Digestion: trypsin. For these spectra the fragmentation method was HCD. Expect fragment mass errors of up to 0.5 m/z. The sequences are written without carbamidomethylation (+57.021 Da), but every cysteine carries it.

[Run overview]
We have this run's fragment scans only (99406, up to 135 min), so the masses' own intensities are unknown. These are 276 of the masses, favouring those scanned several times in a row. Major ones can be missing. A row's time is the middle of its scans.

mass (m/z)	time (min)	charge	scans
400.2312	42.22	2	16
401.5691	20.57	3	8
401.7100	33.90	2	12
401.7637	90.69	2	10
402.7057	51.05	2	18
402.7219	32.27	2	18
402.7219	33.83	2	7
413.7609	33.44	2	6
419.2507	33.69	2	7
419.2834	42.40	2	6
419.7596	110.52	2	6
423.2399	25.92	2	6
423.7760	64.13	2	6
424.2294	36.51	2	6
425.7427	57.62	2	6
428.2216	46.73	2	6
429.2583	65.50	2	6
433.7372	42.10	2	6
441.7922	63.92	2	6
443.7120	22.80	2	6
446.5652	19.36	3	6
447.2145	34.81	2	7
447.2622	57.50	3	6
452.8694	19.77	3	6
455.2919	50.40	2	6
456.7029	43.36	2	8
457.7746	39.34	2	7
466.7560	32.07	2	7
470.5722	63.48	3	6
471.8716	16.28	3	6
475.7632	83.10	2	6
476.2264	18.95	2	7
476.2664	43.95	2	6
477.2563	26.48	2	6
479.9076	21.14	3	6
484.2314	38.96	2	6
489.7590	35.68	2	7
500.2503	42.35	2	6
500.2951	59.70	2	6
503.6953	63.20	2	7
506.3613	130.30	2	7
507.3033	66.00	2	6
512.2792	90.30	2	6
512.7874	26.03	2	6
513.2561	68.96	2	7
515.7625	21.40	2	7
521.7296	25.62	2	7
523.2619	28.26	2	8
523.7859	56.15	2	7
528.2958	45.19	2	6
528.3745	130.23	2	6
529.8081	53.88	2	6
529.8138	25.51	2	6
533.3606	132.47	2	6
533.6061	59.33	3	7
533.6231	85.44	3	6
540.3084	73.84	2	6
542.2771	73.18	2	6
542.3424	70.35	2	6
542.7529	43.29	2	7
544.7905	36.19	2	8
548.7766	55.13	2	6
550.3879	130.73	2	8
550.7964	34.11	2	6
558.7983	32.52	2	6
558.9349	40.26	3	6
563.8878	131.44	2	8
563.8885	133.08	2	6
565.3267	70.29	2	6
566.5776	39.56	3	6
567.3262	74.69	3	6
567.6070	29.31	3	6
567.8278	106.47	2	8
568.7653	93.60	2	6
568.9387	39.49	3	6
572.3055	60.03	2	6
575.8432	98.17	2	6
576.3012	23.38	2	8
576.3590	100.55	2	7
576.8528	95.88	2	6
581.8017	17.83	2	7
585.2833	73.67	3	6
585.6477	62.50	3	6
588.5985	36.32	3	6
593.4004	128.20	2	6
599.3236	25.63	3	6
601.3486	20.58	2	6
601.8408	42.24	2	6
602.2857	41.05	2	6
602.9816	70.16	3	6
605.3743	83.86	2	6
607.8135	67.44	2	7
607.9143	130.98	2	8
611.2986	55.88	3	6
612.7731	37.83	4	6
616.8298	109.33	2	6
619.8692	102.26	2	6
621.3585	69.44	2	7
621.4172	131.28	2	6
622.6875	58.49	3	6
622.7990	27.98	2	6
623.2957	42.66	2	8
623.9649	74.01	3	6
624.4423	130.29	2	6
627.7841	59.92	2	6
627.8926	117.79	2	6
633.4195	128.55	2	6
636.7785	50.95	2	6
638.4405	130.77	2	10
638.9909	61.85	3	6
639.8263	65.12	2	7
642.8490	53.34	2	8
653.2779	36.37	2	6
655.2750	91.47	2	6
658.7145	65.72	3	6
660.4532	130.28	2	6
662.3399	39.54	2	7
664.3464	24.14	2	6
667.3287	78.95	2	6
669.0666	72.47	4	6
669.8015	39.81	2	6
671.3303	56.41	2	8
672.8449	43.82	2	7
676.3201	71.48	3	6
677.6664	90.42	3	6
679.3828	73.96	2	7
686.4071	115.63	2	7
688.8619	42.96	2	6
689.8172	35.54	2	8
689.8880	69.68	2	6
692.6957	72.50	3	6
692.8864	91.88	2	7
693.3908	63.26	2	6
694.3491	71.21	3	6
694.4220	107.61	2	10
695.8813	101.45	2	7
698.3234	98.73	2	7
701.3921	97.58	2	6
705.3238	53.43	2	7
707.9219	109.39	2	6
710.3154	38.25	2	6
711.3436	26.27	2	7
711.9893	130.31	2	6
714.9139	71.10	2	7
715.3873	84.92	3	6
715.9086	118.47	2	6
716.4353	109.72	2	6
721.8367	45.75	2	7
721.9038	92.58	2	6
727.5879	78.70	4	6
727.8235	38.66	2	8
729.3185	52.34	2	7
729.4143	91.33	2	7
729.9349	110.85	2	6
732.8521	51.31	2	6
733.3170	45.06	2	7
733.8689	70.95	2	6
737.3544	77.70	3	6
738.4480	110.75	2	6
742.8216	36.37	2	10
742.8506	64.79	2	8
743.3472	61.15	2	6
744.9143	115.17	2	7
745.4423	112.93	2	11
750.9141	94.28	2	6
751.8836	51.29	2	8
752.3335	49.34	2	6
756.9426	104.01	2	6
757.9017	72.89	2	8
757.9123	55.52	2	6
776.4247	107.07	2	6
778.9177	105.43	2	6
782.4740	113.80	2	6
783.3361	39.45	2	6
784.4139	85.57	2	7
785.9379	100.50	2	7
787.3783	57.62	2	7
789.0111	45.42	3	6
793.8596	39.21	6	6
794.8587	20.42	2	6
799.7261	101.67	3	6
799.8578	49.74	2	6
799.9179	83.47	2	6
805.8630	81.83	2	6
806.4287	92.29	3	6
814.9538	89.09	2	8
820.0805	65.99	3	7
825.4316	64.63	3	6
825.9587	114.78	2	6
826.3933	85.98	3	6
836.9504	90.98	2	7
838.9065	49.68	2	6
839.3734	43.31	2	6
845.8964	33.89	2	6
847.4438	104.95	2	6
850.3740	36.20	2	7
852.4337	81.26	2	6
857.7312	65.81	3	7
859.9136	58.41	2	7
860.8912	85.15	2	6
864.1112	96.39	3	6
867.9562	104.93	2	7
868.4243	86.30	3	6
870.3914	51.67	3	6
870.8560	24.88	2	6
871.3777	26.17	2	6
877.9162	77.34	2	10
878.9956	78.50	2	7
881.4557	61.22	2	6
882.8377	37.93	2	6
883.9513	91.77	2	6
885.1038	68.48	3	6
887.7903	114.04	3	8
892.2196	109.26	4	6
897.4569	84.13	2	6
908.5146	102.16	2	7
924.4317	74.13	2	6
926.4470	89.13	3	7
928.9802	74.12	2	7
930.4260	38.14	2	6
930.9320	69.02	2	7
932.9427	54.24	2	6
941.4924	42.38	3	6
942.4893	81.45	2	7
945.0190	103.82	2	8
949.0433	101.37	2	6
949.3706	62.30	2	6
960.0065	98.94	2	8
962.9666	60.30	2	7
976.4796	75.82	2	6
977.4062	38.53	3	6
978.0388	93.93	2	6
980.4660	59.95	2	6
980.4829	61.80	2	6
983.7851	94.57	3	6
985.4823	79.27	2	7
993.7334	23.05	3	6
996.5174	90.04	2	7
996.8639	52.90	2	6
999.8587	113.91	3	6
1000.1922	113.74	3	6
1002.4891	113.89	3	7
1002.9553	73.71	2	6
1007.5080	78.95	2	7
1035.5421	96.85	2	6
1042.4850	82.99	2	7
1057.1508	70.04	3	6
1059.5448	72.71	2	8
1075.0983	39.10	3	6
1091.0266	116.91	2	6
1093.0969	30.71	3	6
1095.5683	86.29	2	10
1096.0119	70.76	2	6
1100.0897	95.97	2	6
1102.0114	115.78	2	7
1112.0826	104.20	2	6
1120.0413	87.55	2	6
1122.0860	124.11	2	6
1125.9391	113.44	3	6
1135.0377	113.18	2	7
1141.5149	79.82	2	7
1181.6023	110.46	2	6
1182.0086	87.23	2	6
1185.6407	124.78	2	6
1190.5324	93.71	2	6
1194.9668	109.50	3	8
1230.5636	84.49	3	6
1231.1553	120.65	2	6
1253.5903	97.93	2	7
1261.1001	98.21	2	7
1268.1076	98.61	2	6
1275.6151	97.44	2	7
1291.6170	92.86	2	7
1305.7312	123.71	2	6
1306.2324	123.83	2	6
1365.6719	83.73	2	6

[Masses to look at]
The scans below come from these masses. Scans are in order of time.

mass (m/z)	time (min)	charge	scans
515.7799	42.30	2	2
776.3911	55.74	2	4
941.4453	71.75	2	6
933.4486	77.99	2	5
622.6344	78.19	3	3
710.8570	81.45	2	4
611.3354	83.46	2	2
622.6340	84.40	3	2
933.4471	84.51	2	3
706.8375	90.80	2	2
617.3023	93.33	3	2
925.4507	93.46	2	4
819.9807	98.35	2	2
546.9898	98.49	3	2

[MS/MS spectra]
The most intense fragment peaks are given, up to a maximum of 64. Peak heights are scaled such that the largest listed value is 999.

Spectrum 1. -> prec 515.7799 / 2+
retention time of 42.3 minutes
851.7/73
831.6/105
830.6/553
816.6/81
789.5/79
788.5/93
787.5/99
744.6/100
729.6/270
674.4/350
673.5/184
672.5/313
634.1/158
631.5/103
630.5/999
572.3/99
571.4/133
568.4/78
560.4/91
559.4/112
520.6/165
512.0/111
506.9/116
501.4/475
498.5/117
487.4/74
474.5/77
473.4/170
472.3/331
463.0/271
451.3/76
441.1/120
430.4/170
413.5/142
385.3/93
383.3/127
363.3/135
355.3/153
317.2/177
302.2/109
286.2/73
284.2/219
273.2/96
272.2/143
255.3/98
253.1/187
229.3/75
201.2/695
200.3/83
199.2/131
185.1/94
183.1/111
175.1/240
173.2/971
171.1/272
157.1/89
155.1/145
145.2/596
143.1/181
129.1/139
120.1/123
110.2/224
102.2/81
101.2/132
Candidate: AETVEALAAR
Match confidence: 99%
Not ruled out: n/a
Ion assignments: 173.2 (a2), 175.1 (y1), 183.1 (b2-H2O), 201.2 (b2), 229.3 (y2-NH3), 284.2 (b3-H2O), 302.2 (b3), 317.2 (y3), 383.3 (b4-H2O), 430.4 (y4), 501.4 (y5), 506.9 (p-H2O^2), 630.5 (y6), 631.5 (y6 iso1), 729.6 (y7), 830.6 (y8), 831.6 (y8 iso1)

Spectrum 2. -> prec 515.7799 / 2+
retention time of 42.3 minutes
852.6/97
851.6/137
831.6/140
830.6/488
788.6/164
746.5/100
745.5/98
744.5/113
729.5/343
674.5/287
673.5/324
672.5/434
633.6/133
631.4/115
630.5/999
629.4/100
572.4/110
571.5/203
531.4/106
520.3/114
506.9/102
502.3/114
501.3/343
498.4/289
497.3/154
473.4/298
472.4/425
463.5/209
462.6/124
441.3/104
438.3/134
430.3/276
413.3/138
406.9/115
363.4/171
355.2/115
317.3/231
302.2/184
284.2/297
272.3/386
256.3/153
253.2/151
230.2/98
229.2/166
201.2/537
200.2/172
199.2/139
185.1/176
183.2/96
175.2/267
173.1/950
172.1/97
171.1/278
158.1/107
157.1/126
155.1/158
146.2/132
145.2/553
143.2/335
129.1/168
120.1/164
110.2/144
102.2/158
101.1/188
Same precursor as scan 1 and at about the same time. The peaks in common include scan 1's b3, y1, y3, y4, y5, y6, y7 and y8.
Candidate: AETVEALAAR
Match confidence: 99%
Not ruled out: n/a
Ion assignments: 173.1 (a2), 175.2 (y1), 183.2 (b2-H2O), 201.2 (b2), 229.2 (y2-NH3), 284.2 (b3-H2O), 302.2 (b3), 317.3 (y3), 413.3 (y4-NH3), 430.3 (y4), 501.3 (y5), 502.3 (y5 iso1), 506.9 (p-H2O^2), 630.5 (y6), 631.4 (y6 iso1), 729.5 (y7), 830.6 (y8), 831.6 (y8 iso1)

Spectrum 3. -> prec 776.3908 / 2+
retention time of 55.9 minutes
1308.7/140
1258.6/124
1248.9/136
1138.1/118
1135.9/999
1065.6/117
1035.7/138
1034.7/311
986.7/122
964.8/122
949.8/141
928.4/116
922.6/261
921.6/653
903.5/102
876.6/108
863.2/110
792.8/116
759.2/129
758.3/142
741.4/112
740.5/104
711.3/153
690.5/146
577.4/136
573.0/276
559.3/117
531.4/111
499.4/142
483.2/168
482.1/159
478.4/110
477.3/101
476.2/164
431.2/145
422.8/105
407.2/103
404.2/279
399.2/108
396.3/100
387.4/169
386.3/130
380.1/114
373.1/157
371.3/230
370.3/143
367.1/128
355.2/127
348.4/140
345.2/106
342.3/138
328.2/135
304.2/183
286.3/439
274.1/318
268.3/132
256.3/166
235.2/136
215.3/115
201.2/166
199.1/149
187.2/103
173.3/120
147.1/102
Candidate: ESSITIENTTTLDK
Match confidence: 99%
Not ruled out: n/a
Ion assignments: 147.1 (y1), 199.1 (b2-H2O), 286.3 (b3-H2O), 304.2 (b3), 399.2 (b4-H2O), 476.2 (y4), 577.4 (y5), 903.5 (y8-H2O), 921.6 (y8), 922.6 (y8 iso1), 1034.7 (y9), 1035.7 (y9 iso1), 1135.9 (y10), 1248.9 (y11)

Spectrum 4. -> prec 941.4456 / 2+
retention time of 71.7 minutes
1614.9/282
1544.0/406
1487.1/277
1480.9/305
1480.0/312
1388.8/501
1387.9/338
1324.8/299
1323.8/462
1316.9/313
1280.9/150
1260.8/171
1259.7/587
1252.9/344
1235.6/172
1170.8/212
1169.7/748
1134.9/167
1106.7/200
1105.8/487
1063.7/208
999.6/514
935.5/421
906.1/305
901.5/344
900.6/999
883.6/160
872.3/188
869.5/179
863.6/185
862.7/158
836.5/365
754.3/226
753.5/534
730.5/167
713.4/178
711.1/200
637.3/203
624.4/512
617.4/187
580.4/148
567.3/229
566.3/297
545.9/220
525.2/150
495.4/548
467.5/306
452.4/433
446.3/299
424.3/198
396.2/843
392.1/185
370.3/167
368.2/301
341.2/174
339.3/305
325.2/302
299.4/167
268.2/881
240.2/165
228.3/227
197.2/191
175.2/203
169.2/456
Candidate: APVAGVAM[Oxidation]GLVM[Oxidation]EGDNYR
Match confidence: 99%
Not ruled out: n/a
Ion assignments: 169.2 (b2), 175.2 (y1), 240.2 (a3), 268.2 (b3), 339.3 (b4), 396.2 (b5), 452.4 (y3), 495.4 (b6), 566.3 (b7), 624.4 (y5), 713.4 (b8), 753.5 (y6), 754.3 (y6 iso1), 883.6 (b10), 900.6 (y7), 901.5 (y7 iso1), 906.1 (y17^2), 999.6 (y8), 1169.7 (y10), 1170.8 (y10 iso1), 1316.9 (y11), 1387.9 (y12), 1544.0 (y14), 1614.9 (y15)

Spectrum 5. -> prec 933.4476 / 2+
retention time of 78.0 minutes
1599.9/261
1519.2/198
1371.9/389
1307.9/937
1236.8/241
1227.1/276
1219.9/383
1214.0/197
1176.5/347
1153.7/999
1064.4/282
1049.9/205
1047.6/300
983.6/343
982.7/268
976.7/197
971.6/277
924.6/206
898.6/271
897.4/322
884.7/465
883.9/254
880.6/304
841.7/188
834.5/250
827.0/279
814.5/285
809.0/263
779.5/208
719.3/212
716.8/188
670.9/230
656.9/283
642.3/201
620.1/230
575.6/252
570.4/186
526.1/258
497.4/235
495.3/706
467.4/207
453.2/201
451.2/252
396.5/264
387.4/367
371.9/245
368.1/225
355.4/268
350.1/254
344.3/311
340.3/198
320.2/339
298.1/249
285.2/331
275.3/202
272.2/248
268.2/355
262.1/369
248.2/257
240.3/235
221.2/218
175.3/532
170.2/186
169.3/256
Against scan 4, this peptide measures about 16.00 Da lighter. Shared peaks include scan 4's b2, b3, b5, b6 and y1. Moved by the same mass: scan 4's y7 to 884.7, y8 to 983.6, y10 to 1153.7, y12 to 1371.9.
Candidate: APVAGVAM[Oxidation]GLVMEGDNYR
Match confidence: 90%
Not ruled out: n/a
Ion assignments: 169.3 (b2), 175.3 (y1), 240.3 (a3), 268.2 (b3), 320.2 (y2-H2O), 396.5 (b5), 467.4 (a6), 495.3 (b6), 884.7 (y7), 924.6 (p-H2O^2), 982.7 (b11), 983.6 (y8), 1153.7 (y10), 1371.9 (y12)

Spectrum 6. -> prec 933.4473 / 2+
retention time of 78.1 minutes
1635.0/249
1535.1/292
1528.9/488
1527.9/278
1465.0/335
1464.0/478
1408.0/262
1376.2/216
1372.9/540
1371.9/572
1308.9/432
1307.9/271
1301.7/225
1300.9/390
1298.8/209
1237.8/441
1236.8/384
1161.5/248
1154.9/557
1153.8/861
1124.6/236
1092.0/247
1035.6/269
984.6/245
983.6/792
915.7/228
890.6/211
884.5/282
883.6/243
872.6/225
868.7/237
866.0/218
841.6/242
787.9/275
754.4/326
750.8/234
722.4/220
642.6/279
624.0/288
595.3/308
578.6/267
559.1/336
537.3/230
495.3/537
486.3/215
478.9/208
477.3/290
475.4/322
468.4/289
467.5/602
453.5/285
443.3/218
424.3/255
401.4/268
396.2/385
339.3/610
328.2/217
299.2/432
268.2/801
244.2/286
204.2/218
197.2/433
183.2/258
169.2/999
The same precursor as scan 5 and at about the same time. Recurring here: that scan's b2, b3, b5, b6, y7, y8, y10 and y12.
Candidate: APVAGVAM[Oxidation]GLVMEGDNYR
Match confidence: 99%
Not ruled out: n/a
Ion assignments: 169.2 (b2), 268.2 (b3), 339.3 (b4), 396.2 (b5), 467.5 (a6), 477.3 (b6-H2O), 495.3 (b6), 883.6 (b10), 884.5 (y7), 983.6 (y8), 984.6 (y8 iso1), 1153.8 (y10), 1154.9 (y10 iso1), 1300.9 (y11), 1301.7 (y11 iso1), 1371.9 (y12), 1372.9 (y12 iso1), 1527.9 (y14), 1528.9 (b16)

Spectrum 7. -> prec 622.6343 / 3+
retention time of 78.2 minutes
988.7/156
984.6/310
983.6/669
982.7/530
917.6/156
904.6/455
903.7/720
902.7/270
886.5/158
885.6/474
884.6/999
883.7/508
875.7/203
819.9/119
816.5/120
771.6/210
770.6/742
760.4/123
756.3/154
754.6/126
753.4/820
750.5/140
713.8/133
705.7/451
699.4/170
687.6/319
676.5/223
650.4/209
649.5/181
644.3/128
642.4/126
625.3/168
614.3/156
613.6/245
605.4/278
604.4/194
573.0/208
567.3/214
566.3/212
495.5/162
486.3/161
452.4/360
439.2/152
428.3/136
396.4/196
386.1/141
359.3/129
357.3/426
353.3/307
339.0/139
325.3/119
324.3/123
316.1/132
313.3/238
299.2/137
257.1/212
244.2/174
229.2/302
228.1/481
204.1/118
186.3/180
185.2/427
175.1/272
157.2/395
The same neutral mass as scan 5, in a different charge state and at about the same time. The peaks in common include that scan's b5, b6, b11, y7 and y8.
Candidate: APVAGVAM[Oxidation]GLVMEGDNYR
Match confidence: 98%
Not ruled out: n/a
Ion assignments: 386.1 (b9^2), 396.4 (b5), 452.4 (y3), 495.5 (b6), 567.3 (y4), 650.4 (b14^2), 753.4 (y6), 754.6 (y6 iso1), 770.6 (b9), 771.6 (b9 iso1), 883.7 (b10), 884.6 (y7), 885.6 (y7 iso1), 982.7 (b11), 983.6 (y8), 984.6 (y8 iso1)

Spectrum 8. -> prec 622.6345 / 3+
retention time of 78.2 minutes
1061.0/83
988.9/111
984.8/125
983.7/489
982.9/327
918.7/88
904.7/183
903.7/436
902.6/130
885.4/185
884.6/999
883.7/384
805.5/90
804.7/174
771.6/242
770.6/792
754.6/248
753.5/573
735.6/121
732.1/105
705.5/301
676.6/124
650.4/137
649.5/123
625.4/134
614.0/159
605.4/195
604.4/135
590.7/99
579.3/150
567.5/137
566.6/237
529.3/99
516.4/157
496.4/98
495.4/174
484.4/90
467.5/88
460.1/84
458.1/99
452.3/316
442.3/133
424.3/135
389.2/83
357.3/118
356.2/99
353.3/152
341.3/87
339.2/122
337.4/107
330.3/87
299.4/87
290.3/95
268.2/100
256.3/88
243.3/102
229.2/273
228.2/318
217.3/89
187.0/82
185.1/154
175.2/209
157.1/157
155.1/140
The same precursor as scan 7 and at about the same time. Shared peaks include that scan's b9, b10, b11, b14^2, y3, y6, y7 and y8.
Candidate: APVAGVAM[Oxidation]GLVMEGDNYR
Match confidence: 99%
Not ruled out: n/a
Ion assignments: 175.2 (y1), 268.2 (b3), 452.3 (y3), 495.4 (b6), 566.6 (b7), 650.4 (b14^2), 753.5 (y6), 754.6 (y6 iso1), 770.6 (b9), 771.6 (b9 iso1), 883.7 (b10), 884.6 (y7), 885.4 (y7 iso1), 982.9 (b11), 983.7 (y8), 984.8 (y8 iso1)

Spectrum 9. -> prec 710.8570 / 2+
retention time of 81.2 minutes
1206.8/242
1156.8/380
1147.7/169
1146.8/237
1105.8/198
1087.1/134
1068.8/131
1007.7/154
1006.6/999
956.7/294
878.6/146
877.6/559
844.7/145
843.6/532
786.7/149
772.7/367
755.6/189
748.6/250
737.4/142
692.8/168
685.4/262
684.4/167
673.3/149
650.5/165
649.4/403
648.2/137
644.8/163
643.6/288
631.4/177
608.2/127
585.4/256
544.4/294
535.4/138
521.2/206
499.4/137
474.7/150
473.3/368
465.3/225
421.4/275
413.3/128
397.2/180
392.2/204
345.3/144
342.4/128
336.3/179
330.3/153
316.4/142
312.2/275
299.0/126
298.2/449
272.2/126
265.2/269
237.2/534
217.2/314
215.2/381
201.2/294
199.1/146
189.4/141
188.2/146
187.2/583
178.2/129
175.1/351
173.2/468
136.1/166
Candidate: DVTVEEVNNVFR
Match confidence: 99%
Not ruled out: n/a
Ion assignments: 175.1 (y1), 187.2 (a2), 215.2 (b2), 298.2 (b3-H2O), 316.4 (b3), 421.4 (y3), 535.4 (y4), 544.4 (b5), 631.4 (y5-H2O), 649.4 (y5), 650.5 (y5 iso1), 673.3 (b6), 748.6 (y6), 877.6 (y7), 878.6 (y7 iso1), 1006.6 (y8), 1007.7 (y8 iso1), 1206.8 (y10)

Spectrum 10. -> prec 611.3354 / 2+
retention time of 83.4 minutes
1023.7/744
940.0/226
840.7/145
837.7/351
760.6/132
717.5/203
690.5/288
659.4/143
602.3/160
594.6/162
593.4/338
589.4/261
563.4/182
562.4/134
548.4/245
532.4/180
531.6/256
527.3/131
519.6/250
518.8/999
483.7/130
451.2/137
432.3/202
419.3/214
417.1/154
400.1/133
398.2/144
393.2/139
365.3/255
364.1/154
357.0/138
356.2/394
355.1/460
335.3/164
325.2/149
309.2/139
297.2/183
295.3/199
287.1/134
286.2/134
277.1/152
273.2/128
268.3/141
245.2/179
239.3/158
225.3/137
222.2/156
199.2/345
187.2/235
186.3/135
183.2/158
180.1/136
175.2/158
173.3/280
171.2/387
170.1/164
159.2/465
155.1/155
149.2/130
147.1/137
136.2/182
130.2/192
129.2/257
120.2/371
Candidate: VVWFTGLSGAGK
Match confidence: 99%
Not ruled out: n/a
Ion assignments: 120.2 (Imm-F), 147.1 (y1), 159.2 (Imm-W), 171.2 (a2), 186.3 (y2-H2O), 187.2 (y2-NH3), 199.2 (b2), 295.3 (y7^2), 419.3 (y5 or y9^2), 532.4 (b4 or y6), 589.4 (y7), 690.5 (y8 or b6), 837.7 (y9), 1023.7 (y10)

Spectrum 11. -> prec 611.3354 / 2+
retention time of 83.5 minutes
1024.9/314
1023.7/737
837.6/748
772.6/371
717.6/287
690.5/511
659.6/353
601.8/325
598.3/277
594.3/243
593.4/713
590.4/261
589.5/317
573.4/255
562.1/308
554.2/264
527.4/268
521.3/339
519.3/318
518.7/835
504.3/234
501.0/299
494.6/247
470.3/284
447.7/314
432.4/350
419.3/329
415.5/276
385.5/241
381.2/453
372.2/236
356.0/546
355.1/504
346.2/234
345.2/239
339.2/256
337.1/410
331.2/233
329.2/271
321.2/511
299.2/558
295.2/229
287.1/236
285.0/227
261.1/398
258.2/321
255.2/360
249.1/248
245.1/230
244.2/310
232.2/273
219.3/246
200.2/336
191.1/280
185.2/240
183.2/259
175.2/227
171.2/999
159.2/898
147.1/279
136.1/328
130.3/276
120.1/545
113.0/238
The same precursor as scan 10 and at about the same time. Recurring here: scan 10's y1, y7, y7^2, y9 and y10.
Candidate: VVWFTGLSGAGK
Match confidence: 98%
Not ruled out: n/a
Ion assignments: 120.1 (Imm-F), 130.3 (y1-NH3), 147.1 (y1), 159.2 (Imm-W), 171.2 (a2), 295.2 (y7^2), 385.5 (b3), 419.3 (y5), 562.1 (y11^2), 589.5 (y7), 690.5 (y8), 837.6 (y9), 1023.7 (y10), 1024.9 (y10 iso1)

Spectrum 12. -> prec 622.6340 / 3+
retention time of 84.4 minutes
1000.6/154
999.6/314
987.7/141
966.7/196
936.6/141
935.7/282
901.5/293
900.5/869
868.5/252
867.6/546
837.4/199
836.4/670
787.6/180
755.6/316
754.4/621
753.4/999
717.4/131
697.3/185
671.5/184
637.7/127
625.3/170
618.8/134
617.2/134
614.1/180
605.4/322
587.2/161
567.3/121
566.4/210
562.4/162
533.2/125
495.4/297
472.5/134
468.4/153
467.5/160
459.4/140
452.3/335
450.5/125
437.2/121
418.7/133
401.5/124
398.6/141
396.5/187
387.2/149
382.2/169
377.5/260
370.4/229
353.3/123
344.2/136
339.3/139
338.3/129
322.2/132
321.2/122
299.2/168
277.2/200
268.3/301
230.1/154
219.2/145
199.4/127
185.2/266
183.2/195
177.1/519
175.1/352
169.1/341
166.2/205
The same neutral mass as scan 6, in a different charge state, but 6 min later. A modification may sit on another residue here, which would move the fragments between the two sites. Shared peaks include scan 6's b2, b3, b4, b5 and b6.
Candidate: APVAGVAMGLVM[Oxidation]EGDNYR
Match confidence: 99%
Not ruled out: n/a
Ion assignments: 169.1 (b2), 175.1 (y1), 268.3 (b3), 321.2 (b4-H2O or y2-NH3), 338.3 (y2), 339.3 (b4), 396.5 (b5), 452.3 (y3), 495.4 (b6), 566.4 (b7), 567.3 (y4), 753.4 (y6), 754.4 (y6 iso1), 867.6 (b10), 868.5 (b10 iso1), 900.5 (y7), 901.5 (y7 iso1), 966.7 (b11), 999.6 (y8), 1000.6 (y8 iso1)

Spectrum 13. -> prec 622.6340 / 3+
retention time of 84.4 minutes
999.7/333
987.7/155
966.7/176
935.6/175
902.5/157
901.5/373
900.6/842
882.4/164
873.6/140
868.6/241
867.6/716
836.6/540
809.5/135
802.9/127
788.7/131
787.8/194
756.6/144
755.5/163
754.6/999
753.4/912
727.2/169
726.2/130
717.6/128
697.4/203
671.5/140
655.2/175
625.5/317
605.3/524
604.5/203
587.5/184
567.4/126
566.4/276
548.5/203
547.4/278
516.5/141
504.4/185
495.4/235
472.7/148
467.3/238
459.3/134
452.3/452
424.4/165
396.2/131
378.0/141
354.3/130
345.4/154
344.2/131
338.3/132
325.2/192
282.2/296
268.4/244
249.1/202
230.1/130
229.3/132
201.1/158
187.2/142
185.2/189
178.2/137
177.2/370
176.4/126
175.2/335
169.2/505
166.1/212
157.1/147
Same precursor as scan 12 and at about the same time. The peaks in common include scan 12's b10, b11, y1, y2, y3, y6, y7 and y8.
Candidate: APVAGVAMGLVM[Oxidation]EGDNYR
Match confidence: 99%
Not ruled out: n/a
Ion assignments: 157.1 (y1-H2O), 169.2 (b2), 175.2 (y1), 268.4 (b3), 338.3 (y2), 378.0 (b9^2), 396.2 (b5), 452.3 (y3), 495.4 (b6), 566.4 (b7), 697.4 (b8), 753.4 (y6), 754.6 (b9), 755.5 (b9 iso1), 867.6 (b10), 868.6 (b10 iso1), 882.4 (y7-H2O), 900.6 (y7), 901.5 (y7 iso1), 966.7 (b11), 999.7 (y8)

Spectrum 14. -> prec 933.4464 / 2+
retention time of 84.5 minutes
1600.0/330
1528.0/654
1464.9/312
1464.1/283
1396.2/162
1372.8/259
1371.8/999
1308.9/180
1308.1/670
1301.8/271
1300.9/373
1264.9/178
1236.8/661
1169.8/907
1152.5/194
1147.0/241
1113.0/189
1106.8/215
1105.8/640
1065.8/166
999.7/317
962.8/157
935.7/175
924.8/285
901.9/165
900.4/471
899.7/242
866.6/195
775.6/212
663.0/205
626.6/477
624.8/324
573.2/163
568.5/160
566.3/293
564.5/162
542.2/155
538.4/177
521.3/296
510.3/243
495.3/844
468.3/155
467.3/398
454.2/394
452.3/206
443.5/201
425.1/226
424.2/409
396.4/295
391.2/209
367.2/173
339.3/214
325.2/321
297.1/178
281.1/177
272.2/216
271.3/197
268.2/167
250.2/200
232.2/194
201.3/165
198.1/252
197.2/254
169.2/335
The same precursor as scan 6, but 6 min later. A modification may sit on another residue here, which would move the fragments between the two sites. The peaks in common include that scan's b2, b3, b4, b5, b6, y11, y12 and y14.
Candidate: APVAGVAMGLVM[Oxidation]EGDNYR
Match confidence: 99%
Not ruled out: n/a
Ion assignments: 169.2 (b2), 250.2 (b3-H2O), 268.2 (b3), 339.3 (b4), 396.4 (b5), 452.3 (y3), 495.3 (b6), 566.3 (b7), 900.4 (y7), 924.8 (p-H2O^2), 999.7 (y8), 1169.8 (y10), 1300.9 (y11), 1301.8 (y11 iso1), 1371.8 (y12), 1372.8 (y12 iso1), 1528.0 (y14)

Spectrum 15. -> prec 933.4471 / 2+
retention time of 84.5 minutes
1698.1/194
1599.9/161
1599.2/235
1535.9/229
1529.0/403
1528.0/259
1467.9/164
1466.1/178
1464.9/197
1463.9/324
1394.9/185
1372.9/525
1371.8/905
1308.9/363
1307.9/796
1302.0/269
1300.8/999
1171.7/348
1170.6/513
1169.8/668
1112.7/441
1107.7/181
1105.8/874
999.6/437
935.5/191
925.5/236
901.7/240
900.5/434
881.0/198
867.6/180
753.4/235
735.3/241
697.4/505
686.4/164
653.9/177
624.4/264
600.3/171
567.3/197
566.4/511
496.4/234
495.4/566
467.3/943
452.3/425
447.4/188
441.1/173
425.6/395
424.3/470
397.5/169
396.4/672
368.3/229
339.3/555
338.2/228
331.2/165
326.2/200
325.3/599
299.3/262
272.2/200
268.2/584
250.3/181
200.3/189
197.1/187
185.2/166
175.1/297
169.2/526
The same precursor as scan 6, but 6 min later. A modification may sit on another residue here, which would move the fragments between the two sites. Shared peaks include that scan's b3, b4, b5, b6, b16, y11, y12 and y14.
Candidate: APVAGVAMGLVM[Oxidation]EGDNYR
Match confidence: 99%
Not ruled out: n/a
Ion assignments: 169.2 (b2), 175.1 (y1), 250.3 (b3-H2O), 268.2 (b3), 338.2 (y2), 339.3 (b4), 368.3 (a5), 396.4 (b5), 397.5 (b5 iso1), 452.3 (y3), 495.4 (b6), 496.4 (b6 iso1), 566.4 (b7), 624.4 (y5), 686.4 (y12^2), 697.4 (b8), 735.3 (y6-H2O), 753.4 (y6), 867.6 (b10), 900.5 (y7), 999.6 (y8), 1112.7 (y9), 1169.8 (y10), 1300.8 (y11), 1371.8 (y12), 1372.9 (y12 iso1), 1528.0 (y14), 1529.0 (b16), 1698.1 (y16)

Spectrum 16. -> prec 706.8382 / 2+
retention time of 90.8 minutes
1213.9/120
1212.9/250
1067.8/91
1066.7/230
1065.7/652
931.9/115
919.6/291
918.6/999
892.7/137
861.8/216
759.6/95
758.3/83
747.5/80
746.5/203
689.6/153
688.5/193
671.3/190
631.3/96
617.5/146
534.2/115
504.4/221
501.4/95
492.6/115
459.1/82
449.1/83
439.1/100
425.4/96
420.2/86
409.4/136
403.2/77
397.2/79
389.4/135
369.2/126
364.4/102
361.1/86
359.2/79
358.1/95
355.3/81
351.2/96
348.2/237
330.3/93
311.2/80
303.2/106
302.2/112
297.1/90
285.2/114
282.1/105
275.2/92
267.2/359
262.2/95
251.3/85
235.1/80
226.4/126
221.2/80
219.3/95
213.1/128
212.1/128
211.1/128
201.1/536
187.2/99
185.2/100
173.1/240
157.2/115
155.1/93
Candidate: AEFFGDELDTLR
Match confidence: 99%
Not ruled out: n/a
Ion assignments: 157.2 (y1-H2O), 173.1 (a2), 201.1 (b2), 330.3 (b3-H2O), 348.2 (b3), 389.4 (y3), 504.4 (y4), 617.5 (y5), 746.5 (y6), 747.5 (y6 iso1), 861.8 (y7), 918.6 (y8), 919.6 (y8 iso1), 1065.7 (y9), 1066.7 (y9 iso1), 1212.9 (y10), 1213.9 (y10 iso1)

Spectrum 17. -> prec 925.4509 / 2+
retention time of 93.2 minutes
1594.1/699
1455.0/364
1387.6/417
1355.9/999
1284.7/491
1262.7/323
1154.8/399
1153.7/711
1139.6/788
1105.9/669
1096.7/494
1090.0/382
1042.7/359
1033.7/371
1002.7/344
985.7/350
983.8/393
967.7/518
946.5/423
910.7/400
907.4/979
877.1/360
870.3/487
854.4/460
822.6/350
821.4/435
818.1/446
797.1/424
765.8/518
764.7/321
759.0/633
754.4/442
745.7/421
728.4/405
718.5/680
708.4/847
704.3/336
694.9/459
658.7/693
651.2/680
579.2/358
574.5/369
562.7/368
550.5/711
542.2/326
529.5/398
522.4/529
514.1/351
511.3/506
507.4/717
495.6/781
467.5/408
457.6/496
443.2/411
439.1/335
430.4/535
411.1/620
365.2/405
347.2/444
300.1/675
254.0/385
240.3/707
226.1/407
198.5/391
Relative to scan 14, the neutral mass is about 15.99 Da lighter. The peaks in common include that scan's b6. Shifted by that mass: scan 14's y10 to 1153.7, y11 to 1284.7, y12 to 1355.9.
Candidate: APVAGVAMGLVMEGDNYR
Match confidence: 90%
Not ruled out: n/a
Ion assignments: 240.3 (a3), 495.6 (b6), 1096.7 (y9), 1153.7 (y10), 1154.8 (y10 iso1), 1284.7 (y11), 1355.9 (y12)

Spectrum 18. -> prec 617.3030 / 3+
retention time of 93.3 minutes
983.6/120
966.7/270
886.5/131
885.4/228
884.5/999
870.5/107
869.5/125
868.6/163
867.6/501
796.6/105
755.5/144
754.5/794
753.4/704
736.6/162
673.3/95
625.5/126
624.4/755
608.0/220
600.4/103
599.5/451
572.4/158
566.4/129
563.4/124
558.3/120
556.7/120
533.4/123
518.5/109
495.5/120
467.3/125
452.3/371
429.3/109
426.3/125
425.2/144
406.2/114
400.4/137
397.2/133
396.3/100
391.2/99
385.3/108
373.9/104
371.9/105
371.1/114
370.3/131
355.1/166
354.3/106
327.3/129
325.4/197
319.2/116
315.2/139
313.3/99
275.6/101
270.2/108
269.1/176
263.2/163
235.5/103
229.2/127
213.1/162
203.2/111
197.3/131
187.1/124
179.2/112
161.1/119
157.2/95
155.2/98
Relative to scan 14, the neutral mass is about 15.99 Da lighter. Recurring here: scan 14's b5, b6, b7 and y3. Moved by the same mass: scan 14's y7 to 884.5, y8 to 983.6.
Candidate: APVAGVAMGLVMEGDNYR
Match confidence: 99%
Not ruled out: n/a
Ion assignments: 157.2 (y1-H2O), 396.3 (b5), 452.3 (y3), 495.5 (b6), 566.4 (b7), 624.4 (y5), 625.5 (y5 iso1), 753.4 (y6), 754.5 (b9), 755.5 (b9 iso1), 867.6 (b10), 868.6 (b10 iso1), 884.5 (y7), 885.4 (y7 iso1), 966.7 (b11), 983.6 (y8)

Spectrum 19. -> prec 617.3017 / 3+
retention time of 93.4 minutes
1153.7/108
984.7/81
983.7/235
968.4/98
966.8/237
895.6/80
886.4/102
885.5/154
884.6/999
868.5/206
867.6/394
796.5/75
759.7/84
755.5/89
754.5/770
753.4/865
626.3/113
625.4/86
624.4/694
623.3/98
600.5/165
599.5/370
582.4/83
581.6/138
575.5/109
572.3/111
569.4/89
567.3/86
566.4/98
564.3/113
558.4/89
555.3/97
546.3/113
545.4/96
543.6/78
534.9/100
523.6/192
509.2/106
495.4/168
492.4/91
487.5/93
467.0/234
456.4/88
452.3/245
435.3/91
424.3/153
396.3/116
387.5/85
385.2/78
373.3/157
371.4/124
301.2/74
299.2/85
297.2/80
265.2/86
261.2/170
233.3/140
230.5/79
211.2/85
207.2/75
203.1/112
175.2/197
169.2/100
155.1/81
The same precursor as scan 18 and at about the same time. Shared peaks include that scan's b5, b6, b7, b10, y3, y5, y6 and y7.
Candidate: APVAGVAMGLVMEGDNYR
Match confidence: 99%
Not ruled out: n/a
Ion assignments: 169.2 (b2), 175.2 (y1), 396.3 (b5), 435.3 (y3-NH3), 452.3 (y3), 492.4 (y8^2), 495.4 (b6), 566.4 (b7), 567.3 (y4), 624.4 (y5), 625.4 (y5 iso1), 753.4 (y6), 867.6 (b10), 868.5 (b10 iso1), 884.6 (y7), 885.5 (y7 iso1), 1153.7 (y10)

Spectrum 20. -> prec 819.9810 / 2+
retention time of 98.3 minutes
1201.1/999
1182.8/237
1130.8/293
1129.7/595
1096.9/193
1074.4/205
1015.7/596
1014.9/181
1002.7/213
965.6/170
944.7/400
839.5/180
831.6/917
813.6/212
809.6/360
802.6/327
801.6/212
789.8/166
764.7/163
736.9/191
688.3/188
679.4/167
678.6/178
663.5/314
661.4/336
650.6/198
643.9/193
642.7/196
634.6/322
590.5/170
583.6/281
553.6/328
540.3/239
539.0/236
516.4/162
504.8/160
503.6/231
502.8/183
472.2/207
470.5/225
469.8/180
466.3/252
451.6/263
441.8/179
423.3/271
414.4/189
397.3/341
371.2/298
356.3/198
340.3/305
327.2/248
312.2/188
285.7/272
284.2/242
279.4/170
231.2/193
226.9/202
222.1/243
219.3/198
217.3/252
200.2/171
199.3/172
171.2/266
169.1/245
Candidate: LLLVANALGIASEQAR
Match confidence: 99%
Not ruled out: n/a
Ion assignments: 199.3 (a2), 340.3 (b3), 356.3 (y3-H2O), 503.6 (y4), 590.5 (y5), 650.6 (y13^2), 661.4 (y6), 678.6 (b7-NH3), 813.6 (y8-H2O), 831.6 (y8), 944.7 (y9), 1015.7 (y10), 1129.7 (y11), 1130.8 (y11 iso1), 1182.8 (y12-H2O), 1201.1 (y12)

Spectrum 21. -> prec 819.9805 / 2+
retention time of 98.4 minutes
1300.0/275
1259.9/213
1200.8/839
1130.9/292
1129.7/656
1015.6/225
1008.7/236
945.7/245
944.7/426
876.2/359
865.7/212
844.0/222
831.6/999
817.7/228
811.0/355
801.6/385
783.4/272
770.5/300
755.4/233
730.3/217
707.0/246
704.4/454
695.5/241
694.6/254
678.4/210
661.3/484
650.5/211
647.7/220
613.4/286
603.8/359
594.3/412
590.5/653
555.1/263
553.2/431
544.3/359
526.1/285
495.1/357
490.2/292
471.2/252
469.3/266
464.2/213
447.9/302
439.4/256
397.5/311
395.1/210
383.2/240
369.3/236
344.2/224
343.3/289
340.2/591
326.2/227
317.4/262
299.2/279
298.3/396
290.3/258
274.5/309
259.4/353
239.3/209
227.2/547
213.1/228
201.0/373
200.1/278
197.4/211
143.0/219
The same precursor as scan 20 and at about the same time. Shared peaks include that scan's y5, y6, y8, y9, y10, y11, y12 and y13^2.
Candidate: LLLVANALGIASEQAR
Match confidence: 99%
Not ruled out: n/a
Ion assignments: 227.2 (b2), 340.2 (b3), 439.4 (b4), 590.5 (y5), 650.5 (y13^2), 661.3 (y6), 678.4 (b7-NH3), 707.0 (y14^2), 811.0 (p-H2O^2), 831.6 (y8), 865.7 (b9), 944.7 (y9), 945.7 (y9 iso1), 1015.6 (y10), 1129.7 (y11), 1130.9 (y11 iso1), 1200.8 (y12), 1300.0 (y13)

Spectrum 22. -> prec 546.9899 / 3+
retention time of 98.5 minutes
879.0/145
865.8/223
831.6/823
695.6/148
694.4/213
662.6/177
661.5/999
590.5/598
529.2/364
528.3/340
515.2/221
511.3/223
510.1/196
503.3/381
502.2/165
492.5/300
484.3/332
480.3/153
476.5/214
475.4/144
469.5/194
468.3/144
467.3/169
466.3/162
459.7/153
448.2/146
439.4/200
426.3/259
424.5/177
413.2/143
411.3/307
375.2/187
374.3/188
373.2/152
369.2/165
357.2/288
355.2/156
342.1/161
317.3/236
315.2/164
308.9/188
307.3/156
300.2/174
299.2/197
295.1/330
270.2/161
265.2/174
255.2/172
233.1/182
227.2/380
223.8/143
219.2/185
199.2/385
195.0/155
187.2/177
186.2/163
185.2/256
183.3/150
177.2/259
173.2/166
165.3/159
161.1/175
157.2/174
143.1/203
The same neutral mass as scan 20, at another charge and at about the same time. The peaks in common include scan 20's y4, y5, y6 and y8.
Candidate: LLLVANALGIASEQAR
Match confidence: 99%
Not ruled out: n/a
Ion assignments: 157.2 (y1-H2O), 199.2 (a2), 227.2 (b2), 374.3 (y3), 424.5 (b9-H2O^2), 439.4 (b4), 492.5 (b5-H2O), 503.3 (y4), 590.5 (y5), 661.5 (y6), 662.6 (y6 iso1), 831.6 (y8), 865.8 (b9)

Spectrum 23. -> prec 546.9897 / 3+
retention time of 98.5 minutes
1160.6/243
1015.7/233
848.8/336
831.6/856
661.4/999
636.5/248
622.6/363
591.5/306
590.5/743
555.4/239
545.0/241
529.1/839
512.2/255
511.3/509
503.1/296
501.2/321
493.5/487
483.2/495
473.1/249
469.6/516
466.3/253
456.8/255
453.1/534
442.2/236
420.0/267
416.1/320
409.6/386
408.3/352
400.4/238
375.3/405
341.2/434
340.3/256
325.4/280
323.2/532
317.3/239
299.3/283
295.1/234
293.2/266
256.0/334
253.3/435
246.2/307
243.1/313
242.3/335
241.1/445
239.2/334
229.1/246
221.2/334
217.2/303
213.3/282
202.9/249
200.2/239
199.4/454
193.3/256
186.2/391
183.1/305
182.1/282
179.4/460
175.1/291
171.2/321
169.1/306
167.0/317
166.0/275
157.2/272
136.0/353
The same neutral mass as scan 20, at another charge and at about the same time. Recurring here: that scan's b3, y5, y6, y8 and y10.
Candidate: LLLVANALGIASEQAR
Match confidence: 99%
Not ruled out: n/a
Ion assignments: 157.2 (y1-H2O), 175.1 (y1), 199.4 (a2), 246.2 (y2), 340.3 (b3), 473.1 (y9^2), 590.5 (y5), 591.5 (y5 iso1), 661.4 (y6), 831.6 (y8), 1015.7 (y10)

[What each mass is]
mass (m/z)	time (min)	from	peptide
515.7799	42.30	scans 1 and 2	AETVEALAAR
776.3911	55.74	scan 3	ESSITIENTTTLDK
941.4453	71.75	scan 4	APVAGVAM[Oxidation]GLVM[Oxidation]EGDNYR
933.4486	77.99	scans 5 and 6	APVAGVAM[Oxidation]GLVMEGDNYR
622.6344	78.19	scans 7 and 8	APVAGVAM[Oxidation]GLVMEGDNYR
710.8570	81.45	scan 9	DVTVEEVNNVFR
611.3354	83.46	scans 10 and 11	VVWFTGLSGAGK
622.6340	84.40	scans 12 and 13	APVAGVAMGLVM[Oxidation]EGDNYR
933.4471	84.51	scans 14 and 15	APVAGVAMGLVM[Oxidation]EGDNYR
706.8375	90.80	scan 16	AEFFGDELDTLR
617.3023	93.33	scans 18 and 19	APVAGVAMGLVMEGDNYR
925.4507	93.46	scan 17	APVAGVAMGLVMEGDNYR
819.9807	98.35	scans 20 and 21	LLLVANALGIASEQAR
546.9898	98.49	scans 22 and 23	LLLVANALGIASEQAR